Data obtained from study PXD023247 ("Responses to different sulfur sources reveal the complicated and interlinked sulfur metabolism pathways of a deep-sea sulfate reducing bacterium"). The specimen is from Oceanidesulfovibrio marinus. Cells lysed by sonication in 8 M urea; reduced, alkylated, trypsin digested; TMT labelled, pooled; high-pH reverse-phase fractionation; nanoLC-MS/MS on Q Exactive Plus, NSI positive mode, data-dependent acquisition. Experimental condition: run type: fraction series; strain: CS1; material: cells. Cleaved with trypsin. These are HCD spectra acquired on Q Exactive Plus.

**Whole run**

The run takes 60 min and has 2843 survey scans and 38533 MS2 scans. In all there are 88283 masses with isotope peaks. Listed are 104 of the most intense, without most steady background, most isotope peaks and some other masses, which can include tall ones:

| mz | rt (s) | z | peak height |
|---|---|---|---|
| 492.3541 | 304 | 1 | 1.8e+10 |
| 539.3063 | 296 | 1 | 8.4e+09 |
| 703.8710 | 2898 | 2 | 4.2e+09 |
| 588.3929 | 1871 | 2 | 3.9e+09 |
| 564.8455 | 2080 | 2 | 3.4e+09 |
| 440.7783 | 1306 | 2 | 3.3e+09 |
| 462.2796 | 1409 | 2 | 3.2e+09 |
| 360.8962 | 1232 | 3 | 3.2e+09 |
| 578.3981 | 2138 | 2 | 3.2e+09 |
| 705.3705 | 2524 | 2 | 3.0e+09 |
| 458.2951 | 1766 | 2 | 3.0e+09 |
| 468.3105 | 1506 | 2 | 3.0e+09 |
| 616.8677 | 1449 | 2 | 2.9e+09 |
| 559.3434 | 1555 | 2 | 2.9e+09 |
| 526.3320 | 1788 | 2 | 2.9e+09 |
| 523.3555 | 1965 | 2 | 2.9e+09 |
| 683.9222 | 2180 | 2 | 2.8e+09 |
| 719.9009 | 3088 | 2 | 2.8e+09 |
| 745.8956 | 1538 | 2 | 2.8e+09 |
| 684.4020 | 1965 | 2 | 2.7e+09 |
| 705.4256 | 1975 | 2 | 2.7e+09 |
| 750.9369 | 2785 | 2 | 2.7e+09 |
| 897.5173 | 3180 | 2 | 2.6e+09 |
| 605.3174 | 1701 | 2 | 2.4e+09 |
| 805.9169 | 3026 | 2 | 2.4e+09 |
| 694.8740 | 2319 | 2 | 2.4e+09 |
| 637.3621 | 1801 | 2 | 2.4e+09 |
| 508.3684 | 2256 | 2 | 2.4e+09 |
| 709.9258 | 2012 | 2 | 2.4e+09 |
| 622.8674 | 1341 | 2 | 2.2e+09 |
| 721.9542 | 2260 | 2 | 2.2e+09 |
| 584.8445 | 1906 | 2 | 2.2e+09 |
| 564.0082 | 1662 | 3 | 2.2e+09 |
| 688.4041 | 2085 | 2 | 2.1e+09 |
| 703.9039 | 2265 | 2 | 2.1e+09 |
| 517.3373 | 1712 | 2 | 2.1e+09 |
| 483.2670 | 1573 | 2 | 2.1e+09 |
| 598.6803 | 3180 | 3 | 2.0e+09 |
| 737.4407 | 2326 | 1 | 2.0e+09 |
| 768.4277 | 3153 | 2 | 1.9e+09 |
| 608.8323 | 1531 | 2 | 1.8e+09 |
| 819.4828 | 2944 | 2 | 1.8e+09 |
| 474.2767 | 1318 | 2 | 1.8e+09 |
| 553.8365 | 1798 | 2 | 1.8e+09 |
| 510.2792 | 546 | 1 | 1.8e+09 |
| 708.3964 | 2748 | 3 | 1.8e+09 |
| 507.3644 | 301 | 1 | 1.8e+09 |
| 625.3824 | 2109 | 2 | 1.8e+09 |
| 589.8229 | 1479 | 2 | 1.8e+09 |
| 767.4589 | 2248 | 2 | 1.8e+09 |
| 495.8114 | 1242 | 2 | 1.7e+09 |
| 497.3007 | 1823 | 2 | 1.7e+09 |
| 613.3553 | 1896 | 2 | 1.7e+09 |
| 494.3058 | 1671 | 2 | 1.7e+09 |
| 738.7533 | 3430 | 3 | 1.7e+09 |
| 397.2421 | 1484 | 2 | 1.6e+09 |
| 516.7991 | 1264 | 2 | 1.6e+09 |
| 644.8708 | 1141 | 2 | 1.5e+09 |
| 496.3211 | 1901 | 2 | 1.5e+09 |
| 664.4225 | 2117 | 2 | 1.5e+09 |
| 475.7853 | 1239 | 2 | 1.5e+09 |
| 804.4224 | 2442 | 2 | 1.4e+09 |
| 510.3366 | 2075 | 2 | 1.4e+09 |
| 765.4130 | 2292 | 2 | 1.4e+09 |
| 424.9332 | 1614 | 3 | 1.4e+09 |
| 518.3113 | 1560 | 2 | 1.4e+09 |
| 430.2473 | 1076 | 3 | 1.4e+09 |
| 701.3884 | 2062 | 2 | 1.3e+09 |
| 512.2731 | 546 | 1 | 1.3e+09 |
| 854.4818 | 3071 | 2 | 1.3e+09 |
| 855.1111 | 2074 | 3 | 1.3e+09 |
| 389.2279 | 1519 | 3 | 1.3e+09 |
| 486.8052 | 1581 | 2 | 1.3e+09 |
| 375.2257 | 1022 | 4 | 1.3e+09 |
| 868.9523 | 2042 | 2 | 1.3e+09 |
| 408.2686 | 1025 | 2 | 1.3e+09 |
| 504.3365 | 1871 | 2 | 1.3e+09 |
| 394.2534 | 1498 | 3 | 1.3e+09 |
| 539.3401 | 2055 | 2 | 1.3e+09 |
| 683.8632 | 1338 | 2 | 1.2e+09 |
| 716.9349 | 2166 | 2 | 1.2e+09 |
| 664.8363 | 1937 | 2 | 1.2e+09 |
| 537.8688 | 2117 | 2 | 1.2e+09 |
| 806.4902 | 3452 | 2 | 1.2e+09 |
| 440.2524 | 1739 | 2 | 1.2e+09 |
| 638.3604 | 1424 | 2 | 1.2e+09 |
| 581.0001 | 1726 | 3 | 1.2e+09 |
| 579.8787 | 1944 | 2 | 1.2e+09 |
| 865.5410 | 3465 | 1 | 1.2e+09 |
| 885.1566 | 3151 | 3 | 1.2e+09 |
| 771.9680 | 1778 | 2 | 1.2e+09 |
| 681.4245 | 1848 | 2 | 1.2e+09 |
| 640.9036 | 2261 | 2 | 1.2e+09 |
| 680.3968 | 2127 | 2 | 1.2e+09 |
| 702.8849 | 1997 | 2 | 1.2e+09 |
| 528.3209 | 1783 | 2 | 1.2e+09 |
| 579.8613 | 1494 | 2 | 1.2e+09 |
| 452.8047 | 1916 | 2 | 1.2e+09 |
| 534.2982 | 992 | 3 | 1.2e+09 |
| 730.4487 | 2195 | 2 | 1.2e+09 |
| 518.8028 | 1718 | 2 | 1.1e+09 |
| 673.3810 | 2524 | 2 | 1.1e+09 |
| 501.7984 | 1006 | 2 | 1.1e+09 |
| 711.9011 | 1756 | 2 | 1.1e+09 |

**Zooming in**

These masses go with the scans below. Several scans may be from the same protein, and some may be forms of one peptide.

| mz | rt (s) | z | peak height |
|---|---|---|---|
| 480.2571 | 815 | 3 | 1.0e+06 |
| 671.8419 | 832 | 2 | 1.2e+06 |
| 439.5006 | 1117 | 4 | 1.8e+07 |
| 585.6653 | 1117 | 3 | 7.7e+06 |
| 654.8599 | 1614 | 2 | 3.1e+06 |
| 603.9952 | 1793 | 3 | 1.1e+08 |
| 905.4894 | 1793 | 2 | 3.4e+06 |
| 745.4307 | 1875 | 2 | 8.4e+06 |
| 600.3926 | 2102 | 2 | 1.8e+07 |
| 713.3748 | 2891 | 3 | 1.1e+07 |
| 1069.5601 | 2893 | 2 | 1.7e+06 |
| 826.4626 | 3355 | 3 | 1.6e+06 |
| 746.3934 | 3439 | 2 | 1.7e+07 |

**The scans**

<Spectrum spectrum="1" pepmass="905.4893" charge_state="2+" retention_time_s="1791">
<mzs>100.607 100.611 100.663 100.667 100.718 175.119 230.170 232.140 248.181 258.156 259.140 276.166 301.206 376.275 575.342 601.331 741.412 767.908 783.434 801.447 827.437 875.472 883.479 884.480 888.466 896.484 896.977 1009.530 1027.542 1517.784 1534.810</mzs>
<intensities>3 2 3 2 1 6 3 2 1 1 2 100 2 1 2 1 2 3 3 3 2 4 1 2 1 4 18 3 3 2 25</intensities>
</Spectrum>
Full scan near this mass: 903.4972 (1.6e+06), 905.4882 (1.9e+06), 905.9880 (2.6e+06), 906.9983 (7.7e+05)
Best hit: (+229.16)-AYYRPESLPLDTR
Match probability: 99%
Next best: none found
From: Uncharacterized protein (E8L03_02615, A0ABX6NE63)
Peak identities:
m/z 175.119: y1
m/z 230.170: intact tag
m/z 258.156: y2-18
m/z 259.140: y2-17
m/z 276.166: y2
m/z 301.206: b1
m/z 601.331: y5
m/z 767.908: b11^2+
m/z 783.434: b4
m/z 801.447: y7
m/z 896.484: p-18^2+
m/z 896.977: p-17^2+
m/z 1009.530: b6
m/z 1027.542: y9
m/z 1517.784: b11-17
m/z 1534.810: b11

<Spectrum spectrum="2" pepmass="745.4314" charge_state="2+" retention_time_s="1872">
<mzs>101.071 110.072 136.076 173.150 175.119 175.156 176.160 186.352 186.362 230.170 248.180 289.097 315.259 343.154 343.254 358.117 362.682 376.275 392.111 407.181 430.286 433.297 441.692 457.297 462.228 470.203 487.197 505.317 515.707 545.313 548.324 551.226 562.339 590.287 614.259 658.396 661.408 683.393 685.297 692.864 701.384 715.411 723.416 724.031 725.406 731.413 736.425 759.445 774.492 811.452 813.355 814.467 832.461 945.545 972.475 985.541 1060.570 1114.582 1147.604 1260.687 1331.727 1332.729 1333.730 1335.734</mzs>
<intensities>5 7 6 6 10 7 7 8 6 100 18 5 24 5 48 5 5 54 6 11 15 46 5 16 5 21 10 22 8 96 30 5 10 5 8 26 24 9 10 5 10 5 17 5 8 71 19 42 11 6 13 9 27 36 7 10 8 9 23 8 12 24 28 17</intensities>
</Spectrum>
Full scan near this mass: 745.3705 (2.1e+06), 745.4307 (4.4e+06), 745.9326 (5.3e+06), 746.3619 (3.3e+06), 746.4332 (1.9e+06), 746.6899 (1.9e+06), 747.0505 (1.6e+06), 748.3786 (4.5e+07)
Best hit: (+229.16)-LSDITPEEK(+229.16)
Match probability: 99%
Next best: none found
From: Diguanylate phosphodiesterase (DQK91_01710, A0A6P1ZLJ6)
Peak identities:
m/z 230.170: intact tag
m/z 315.259: a1
m/z 343.254: b1
m/z 376.275: y1
m/z 430.286: b2
m/z 505.317: y2
m/z 545.313: b3
m/z 658.396: b4
m/z 731.413: y4
m/z 736.425: p-18^2+
m/z 759.445: b5
m/z 832.461: y5
m/z 945.545: y6
m/z 985.541: b7
m/z 1060.570: y7
m/z 1114.582: b8
m/z 1147.604: y8

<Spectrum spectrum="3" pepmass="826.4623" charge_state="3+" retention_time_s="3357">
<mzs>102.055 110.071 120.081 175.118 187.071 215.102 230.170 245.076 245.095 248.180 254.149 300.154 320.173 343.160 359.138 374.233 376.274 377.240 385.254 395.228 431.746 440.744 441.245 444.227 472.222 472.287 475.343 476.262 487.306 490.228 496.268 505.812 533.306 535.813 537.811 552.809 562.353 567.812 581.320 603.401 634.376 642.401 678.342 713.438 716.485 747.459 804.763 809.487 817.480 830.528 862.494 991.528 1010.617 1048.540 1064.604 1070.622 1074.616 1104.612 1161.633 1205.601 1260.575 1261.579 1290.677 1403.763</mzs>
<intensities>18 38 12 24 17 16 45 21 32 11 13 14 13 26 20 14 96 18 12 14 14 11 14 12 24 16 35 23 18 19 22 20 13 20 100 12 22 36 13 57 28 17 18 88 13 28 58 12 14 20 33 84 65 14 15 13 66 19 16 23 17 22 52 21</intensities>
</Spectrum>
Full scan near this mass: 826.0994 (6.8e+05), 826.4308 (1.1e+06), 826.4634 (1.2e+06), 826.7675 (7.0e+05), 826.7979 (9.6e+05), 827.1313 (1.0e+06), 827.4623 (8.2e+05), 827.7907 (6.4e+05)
Best hit: (+229.16)-GTVFLDEIGEIPM(+15.99)NIQVK(+229.16)
Match probability: 99%
Next best: none found
From: GAF domain-containing protein (DQK91_03645, A0A6P1ZNC3)
Peak identities:
m/z 102.055: immonium E
m/z 120.081: immonium F
m/z 187.071: int. GE
m/z 230.170: intact tag
m/z 245.076: int. DE
m/z 245.095: int. PM(+15.99)
m/z 300.154: int. EIG
m/z 359.138: int. PM(+15.99)N
m/z 376.274: y1
m/z 472.222: int. IPM(+15.99)N
m/z 475.343: y2
m/z 487.306: b3
m/z 505.812: y7-64^2+
m/z 537.811: y7^2+
m/z 603.401: y3
m/z 634.376: b4
m/z 716.485: y4
m/z 747.459: b5
m/z 830.528: y5
m/z 862.494: b6
m/z 991.528: b7
m/z 1010.617: y7-64
m/z 1074.616: y7
m/z 1104.612: b8
m/z 1161.633: b9
m/z 1290.677: b10
m/z 1403.763: b11

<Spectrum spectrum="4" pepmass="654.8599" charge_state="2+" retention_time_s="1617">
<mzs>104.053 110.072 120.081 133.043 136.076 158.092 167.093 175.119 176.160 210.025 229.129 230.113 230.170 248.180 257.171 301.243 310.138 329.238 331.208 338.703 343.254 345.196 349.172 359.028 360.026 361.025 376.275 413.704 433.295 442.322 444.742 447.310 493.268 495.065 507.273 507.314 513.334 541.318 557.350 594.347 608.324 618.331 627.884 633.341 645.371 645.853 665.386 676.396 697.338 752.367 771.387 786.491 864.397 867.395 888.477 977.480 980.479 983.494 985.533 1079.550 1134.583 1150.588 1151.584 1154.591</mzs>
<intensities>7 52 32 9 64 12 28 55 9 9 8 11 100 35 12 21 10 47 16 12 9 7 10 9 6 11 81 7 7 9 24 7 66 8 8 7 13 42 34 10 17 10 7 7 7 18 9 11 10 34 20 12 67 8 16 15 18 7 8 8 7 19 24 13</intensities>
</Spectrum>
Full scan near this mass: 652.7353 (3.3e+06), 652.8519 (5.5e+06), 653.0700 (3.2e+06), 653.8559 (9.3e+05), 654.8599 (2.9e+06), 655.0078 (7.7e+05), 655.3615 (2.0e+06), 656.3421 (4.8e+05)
Best hit: (+229.16)-VIDANSSFAR
Match probability: 60%
Next best: another sequence or form (confidence 40%)
From: PAS domain S-box-containing protein (DQK91_01875, A0A6P1ZN25), if the peptide is right
Peak identities:
m/z 120.081: immonium F
m/z 158.092: y1-17
m/z 175.119: y1
m/z 229.129: y2-17
m/z 230.170: intact tag
m/z 301.243: a1
m/z 329.238: b1
m/z 442.322: b2
m/z 557.350: b3
m/z 645.853: p-18^2+
m/z 752.367: y7
m/z 867.395: y8
m/z 980.479: y9

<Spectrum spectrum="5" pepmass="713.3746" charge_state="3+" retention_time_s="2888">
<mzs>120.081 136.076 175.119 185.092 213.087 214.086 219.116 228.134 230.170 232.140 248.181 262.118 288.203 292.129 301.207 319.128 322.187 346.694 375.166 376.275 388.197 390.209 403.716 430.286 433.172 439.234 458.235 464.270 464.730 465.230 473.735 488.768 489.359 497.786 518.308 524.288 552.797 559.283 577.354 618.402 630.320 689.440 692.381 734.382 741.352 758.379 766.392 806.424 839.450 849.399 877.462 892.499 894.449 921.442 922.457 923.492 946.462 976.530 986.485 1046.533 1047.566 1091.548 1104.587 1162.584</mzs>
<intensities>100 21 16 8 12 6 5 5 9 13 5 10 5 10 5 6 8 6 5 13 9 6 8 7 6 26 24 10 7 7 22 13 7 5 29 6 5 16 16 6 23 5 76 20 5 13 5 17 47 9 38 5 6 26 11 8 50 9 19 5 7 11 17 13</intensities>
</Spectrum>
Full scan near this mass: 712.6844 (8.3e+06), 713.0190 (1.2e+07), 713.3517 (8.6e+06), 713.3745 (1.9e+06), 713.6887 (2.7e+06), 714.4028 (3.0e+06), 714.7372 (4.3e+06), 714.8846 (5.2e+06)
Best hit: (+229.16)-SLFDNAVAGIYQATPEGR
Match probability: 99%
Next best: none found
From: PAS domain S-box-containing protein (DQK91_01875, A0A6P1ZN25)
Peak identities:
m/z 120.081: immonium F
m/z 136.076: immonium Y
m/z 175.119: y1
m/z 228.134: int. VAG
m/z 230.170: intact tag
m/z 232.140: y2
m/z 292.129: int. YQ
m/z 430.286: b2
m/z 458.235: y4
m/z 559.283: y5
m/z 577.354: b3
m/z 630.320: y6
m/z 692.381: b4
m/z 741.352: y7-17
m/z 758.379: y7
m/z 806.424: b5
m/z 877.462: b6
m/z 921.442: y8
m/z 976.530: b7
m/z 1047.566: b8
m/z 1091.548: y10
m/z 1104.587: b9
m/z 1162.584: y11

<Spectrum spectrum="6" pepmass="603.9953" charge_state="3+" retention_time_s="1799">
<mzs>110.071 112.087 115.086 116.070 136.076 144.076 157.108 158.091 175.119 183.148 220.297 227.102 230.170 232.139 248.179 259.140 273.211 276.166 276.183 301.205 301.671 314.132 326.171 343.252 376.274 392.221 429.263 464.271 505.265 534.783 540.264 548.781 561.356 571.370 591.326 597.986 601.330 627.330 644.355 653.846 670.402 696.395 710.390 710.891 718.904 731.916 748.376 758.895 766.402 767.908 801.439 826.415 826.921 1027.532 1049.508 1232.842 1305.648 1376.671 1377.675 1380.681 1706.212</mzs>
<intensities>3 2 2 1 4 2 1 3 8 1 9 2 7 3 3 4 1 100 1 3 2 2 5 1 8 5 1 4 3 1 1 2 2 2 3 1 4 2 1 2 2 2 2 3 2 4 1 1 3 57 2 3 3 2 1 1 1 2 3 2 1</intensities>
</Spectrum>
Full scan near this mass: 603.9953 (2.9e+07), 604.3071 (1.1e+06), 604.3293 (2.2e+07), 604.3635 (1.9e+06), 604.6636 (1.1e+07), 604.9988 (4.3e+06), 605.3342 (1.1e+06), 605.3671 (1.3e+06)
Same neutral mass as scan 1, in a different charge state and at about the same time. Shared peaks include scan 1's b1, b11^2+, y1, y2, y5, y7 and y9.
Best hit: (+229.16)-AYYRPESLPLDTR
Match probability: 99%
Next best: none found
From: Uncharacterized protein (E8L03_02615, A0ABX6NE63)
Peak identities:
m/z 112.087: immonium R-17
m/z 136.076: immonium Y
m/z 157.108: y1-18
m/z 158.091: y1-17
m/z 175.119: y1
m/z 227.102: int. PE
m/z 230.170: intact tag
m/z 259.140: y2-17
m/z 273.211: a1
m/z 276.166: y2
m/z 301.205: b1
m/z 314.132: int. PES
m/z 326.171: int. PLD
m/z 392.221: b4^2+
m/z 464.271: b2
m/z 505.265: b6^2+
m/z 540.264: b7-17^2+
m/z 548.781: b7^2+
m/z 597.986: p-18^3+
m/z 601.330: y5
m/z 627.330: b3
m/z 653.846: b9^2+
m/z 696.395: y6-18
m/z 710.390: b10^2+
m/z 710.891: b10^2+ isotope
m/z 758.895: b11-18^2+
m/z 766.402: b4-17
m/z 767.908: b11^2+
m/z 801.439: y7
m/z 1027.532: y9

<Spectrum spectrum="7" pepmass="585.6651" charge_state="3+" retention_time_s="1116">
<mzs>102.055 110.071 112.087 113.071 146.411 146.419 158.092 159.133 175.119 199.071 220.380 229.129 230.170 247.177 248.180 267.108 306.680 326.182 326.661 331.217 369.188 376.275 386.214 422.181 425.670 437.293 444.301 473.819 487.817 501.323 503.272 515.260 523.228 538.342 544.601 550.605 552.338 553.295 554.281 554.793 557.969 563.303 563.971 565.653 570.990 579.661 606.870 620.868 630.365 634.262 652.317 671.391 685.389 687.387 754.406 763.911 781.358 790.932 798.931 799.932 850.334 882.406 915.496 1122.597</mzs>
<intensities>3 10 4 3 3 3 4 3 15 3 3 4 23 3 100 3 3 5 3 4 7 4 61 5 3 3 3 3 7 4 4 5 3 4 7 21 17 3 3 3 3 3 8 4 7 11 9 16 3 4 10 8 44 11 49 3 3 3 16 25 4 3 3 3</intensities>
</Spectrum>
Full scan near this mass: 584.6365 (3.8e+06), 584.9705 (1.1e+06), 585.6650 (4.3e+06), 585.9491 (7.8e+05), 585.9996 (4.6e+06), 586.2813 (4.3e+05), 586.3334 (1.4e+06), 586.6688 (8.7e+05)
Best hit: unknown

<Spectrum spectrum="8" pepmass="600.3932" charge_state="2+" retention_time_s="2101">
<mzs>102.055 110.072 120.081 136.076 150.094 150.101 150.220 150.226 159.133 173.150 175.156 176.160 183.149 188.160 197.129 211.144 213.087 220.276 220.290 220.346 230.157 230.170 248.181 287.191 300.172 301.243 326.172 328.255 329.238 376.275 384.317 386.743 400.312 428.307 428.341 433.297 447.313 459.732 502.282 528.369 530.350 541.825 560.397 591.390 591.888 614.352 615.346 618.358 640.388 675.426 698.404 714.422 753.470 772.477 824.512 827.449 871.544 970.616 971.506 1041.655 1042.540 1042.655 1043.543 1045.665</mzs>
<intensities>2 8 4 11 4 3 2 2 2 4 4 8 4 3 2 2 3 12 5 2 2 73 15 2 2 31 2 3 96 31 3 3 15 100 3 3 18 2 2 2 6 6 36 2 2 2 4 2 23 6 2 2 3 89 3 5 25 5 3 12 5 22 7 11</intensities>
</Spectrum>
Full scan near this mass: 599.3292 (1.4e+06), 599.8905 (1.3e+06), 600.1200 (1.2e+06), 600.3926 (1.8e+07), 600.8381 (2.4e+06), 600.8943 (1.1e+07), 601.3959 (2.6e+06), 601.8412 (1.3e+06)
Best hit: (+229.16)-VVPDIAK(+229.16)
Match probability: 99%
Next best: none found
From: GAF domain-containing protein (DQK91_03645, A0A6P1ZNC3)
Peak identities:
m/z 197.129: int. VP
m/z 213.087: int. PD
m/z 230.170: intact tag
m/z 301.243: a1
m/z 326.172: int. PDI
m/z 329.238: b1
m/z 376.275: y1
m/z 386.743: y5^2+
m/z 400.312: a2
m/z 428.307: b2
m/z 447.313: y2
m/z 560.397: y3
m/z 591.390: p-18^2+
m/z 591.888: p-18^2+ isotope
m/z 640.388: b4
m/z 675.426: y4
m/z 753.470: b5
m/z 772.477: y5
m/z 824.512: b6
m/z 871.544: y6

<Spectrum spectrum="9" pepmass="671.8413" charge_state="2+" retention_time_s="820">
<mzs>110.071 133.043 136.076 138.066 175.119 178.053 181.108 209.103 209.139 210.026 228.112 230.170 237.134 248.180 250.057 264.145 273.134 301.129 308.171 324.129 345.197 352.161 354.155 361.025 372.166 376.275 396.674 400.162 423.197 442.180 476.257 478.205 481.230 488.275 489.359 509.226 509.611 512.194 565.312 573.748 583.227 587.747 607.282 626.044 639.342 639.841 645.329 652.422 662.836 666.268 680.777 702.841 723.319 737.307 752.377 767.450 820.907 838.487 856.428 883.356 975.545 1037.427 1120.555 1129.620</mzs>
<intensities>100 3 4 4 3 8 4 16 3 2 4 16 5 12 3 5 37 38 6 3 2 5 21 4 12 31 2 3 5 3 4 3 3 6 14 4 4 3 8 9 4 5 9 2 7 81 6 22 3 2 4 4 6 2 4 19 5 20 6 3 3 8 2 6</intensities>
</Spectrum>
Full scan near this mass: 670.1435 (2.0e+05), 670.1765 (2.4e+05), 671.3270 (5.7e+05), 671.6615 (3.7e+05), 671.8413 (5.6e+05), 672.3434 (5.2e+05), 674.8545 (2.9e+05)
Best hit: unknown

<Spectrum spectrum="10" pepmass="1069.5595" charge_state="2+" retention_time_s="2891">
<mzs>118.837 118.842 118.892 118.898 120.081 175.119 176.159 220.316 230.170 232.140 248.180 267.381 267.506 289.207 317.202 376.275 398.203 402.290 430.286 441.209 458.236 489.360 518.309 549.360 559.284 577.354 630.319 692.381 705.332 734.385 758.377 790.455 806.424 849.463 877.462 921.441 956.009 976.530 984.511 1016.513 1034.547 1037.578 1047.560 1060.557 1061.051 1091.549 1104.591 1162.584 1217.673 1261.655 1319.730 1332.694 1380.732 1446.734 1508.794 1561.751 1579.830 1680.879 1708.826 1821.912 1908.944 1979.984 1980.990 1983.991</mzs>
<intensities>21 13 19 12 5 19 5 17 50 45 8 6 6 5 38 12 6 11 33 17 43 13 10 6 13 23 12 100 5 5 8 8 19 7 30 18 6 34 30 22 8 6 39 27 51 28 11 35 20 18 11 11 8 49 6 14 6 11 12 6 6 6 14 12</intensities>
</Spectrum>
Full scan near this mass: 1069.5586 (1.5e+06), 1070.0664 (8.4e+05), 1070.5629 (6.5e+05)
Same neutral mass as scan 5, at another charge and at about the same time. Recurring here: that scan's y2, y4, y5, y6, y7, y8, y10 and y11.
Best hit: (+229.16)-SLFDNAVAGIYQATPEGR
Match probability: 99%
Next best: none found
From: PAS domain S-box-containing protein (DQK91_01875, A0A6P1ZN25)
Peak identities:
m/z 120.081: immonium F
m/z 175.119: y1
m/z 230.170: intact tag
m/z 232.140: y2
m/z 289.207: a1
m/z 317.202: b1
m/z 398.203: int. QATP
m/z 402.290: a2
m/z 430.286: b2
m/z 441.209: y4-17
m/z 458.236: y4
m/z 549.360: a3
m/z 559.284: y5
m/z 577.354: b3
m/z 630.319: y6
m/z 692.381: b4
m/z 758.377: y7
m/z 806.424: b5
m/z 849.463: a6
m/z 877.462: b6
m/z 921.441: y8
m/z 976.530: b7
m/z 1016.513: y9-18
m/z 1047.560: b8
m/z 1060.557: p-18^2+
m/z 1061.051: p-17^2+
m/z 1091.549: y10
m/z 1104.591: b9
m/z 1162.584: y11
m/z 1217.673: b10
m/z 1261.655: y12
m/z 1332.694: y13
m/z 1380.732: b11
m/z 1446.734: y14
m/z 1508.794: b12
m/z 1561.751: y15
m/z 1579.830: b13
m/z 1680.879: b14
m/z 1708.826: y16
m/z 1821.912: y17

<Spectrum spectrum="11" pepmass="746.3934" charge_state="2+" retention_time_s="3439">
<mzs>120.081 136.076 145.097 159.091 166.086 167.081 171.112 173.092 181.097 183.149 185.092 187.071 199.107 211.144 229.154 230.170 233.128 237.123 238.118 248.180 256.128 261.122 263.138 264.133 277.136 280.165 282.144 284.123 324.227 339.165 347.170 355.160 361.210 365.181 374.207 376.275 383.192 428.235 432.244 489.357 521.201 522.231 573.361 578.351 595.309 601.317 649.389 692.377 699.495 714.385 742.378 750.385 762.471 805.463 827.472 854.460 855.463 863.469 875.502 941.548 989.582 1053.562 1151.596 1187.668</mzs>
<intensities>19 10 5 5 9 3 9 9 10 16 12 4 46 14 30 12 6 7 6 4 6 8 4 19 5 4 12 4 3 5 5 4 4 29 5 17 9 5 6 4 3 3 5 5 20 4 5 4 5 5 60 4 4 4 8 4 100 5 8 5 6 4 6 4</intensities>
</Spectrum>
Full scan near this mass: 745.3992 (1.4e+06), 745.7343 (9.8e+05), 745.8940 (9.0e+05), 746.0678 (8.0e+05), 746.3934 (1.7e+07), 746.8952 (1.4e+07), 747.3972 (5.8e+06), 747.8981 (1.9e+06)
Best hit: (+229.16)-MAYFLPTTTAF
Match probability: 99%
Next best: none found
From: Uncharacterized protein (E8L03_02615, A0ABX6NE63)
Peak identities:
m/z 120.081: immonium F
m/z 136.076: immonium Y
m/z 166.086: y1
m/z 230.170: intact tag
m/z 237.123: y2
m/z 361.210: b1
m/z 432.244: b2
m/z 595.309: b3
m/z 714.385: a4
m/z 742.378: b4
m/z 827.472: a5
m/z 855.463: b5
m/z 1053.562: b7

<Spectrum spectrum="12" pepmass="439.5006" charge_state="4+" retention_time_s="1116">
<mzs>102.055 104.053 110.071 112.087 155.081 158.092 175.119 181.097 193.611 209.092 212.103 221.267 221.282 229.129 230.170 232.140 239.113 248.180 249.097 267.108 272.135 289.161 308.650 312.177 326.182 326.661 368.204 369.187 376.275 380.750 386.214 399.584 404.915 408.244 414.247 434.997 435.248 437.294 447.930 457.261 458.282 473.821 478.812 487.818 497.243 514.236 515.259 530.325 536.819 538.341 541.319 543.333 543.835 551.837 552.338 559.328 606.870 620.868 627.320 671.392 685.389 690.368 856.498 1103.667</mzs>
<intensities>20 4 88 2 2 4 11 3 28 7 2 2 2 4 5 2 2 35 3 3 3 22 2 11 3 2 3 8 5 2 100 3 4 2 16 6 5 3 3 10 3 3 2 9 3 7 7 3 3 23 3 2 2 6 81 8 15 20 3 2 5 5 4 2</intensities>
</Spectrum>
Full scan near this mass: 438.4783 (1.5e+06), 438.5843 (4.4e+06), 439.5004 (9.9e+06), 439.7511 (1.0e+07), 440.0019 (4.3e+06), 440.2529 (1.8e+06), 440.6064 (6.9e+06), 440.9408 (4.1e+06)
Best hit: unassigned

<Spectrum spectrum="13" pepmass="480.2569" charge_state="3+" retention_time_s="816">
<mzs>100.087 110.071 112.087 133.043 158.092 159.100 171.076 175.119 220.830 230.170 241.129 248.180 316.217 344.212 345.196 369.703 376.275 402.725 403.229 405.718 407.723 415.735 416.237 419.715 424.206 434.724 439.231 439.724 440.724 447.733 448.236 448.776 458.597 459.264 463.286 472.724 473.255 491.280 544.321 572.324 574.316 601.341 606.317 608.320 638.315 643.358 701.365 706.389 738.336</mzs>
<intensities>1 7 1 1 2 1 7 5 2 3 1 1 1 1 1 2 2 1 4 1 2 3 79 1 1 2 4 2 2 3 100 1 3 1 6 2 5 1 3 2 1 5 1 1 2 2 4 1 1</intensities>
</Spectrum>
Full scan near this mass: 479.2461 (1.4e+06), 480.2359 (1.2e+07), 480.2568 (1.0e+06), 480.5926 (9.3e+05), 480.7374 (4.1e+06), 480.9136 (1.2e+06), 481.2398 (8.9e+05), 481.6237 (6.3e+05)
Best hit: (+229.16)-DQIDHGGALAGR
Match probability: 99%
Next best: none found
From: peptidoglycan lytic exotransglycosylase (E8L03_19950, A0ABX6NLD6)
Peak identities:
m/z 110.071: immonium H
m/z 112.087: immonium R-17
m/z 158.092: y1-17
m/z 175.119: y1
m/z 230.170: intact tag
m/z 345.196: b1
m/z 369.703: y8^2+
m/z 419.715: b5^2+
m/z 473.255: b2
m/z 544.321: y6
m/z 601.341: y7
m/z 701.365: b4

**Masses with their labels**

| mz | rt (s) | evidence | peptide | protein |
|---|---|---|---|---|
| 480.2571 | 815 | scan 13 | (+229.16)-DQIDHGGALAGR | peptidoglycan lytic exotransglycosylase (A0ABX6NLD6) |
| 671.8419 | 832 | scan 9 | no label | - |
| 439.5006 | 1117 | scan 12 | no label | - |
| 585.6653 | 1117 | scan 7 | no label | - |
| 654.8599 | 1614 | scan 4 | (+229.16)-VIDANSSFAR (uncertain) | PAS domain S-box-containing protein (A0A6P1ZN25), if the peptide is right |
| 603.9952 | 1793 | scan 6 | (+229.16)-AYYRPESLPLDTR | Uncharacterized protein (A0ABX6NE63) |
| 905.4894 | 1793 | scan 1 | (+229.16)-AYYRPESLPLDTR | Uncharacterized protein (A0ABX6NE63) |
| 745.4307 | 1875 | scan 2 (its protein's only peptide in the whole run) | (+229.16)-LSDITPEEK(+229.16) | Diguanylate phosphodiesterase (A0A6P1ZLJ6) (rests on one peptide) |
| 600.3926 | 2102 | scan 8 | (+229.16)-VVPDIAK(+229.16) | GAF domain-containing protein (A0A6P1ZNC3) |
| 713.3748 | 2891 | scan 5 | (+229.16)-SLFDNAVAGIYQATPEGR | PAS domain S-box-containing protein (A0A6P1ZN25) |
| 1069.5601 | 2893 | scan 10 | (+229.16)-SLFDNAVAGIYQATPEGR | PAS domain S-box-containing protein (A0A6P1ZN25) |
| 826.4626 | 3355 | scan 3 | (+229.16)-GTVFLDEIGEIPM(+15.99)NIQVK(+229.16) | GAF domain-containing protein (A0A6P1ZNC3) |
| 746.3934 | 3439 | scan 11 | (+229.16)-MAYFLPTTTAF | Uncharacterized protein (A0ABX6NE63) |

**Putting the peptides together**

- Scans 1, 6 and 11: 2 peptides of Uncharacterized protein (E8L03_02615, A0ABX6NE63). These scans cover residues 50-62 and 214-224 of its 287 residues.
- Scans 3 and 8: 2 peptides of GAF domain-containing protein (DQK91_03645, A0A6P1ZNC3). These scans cover residues 94-100 and 292-309 of its 511 residues.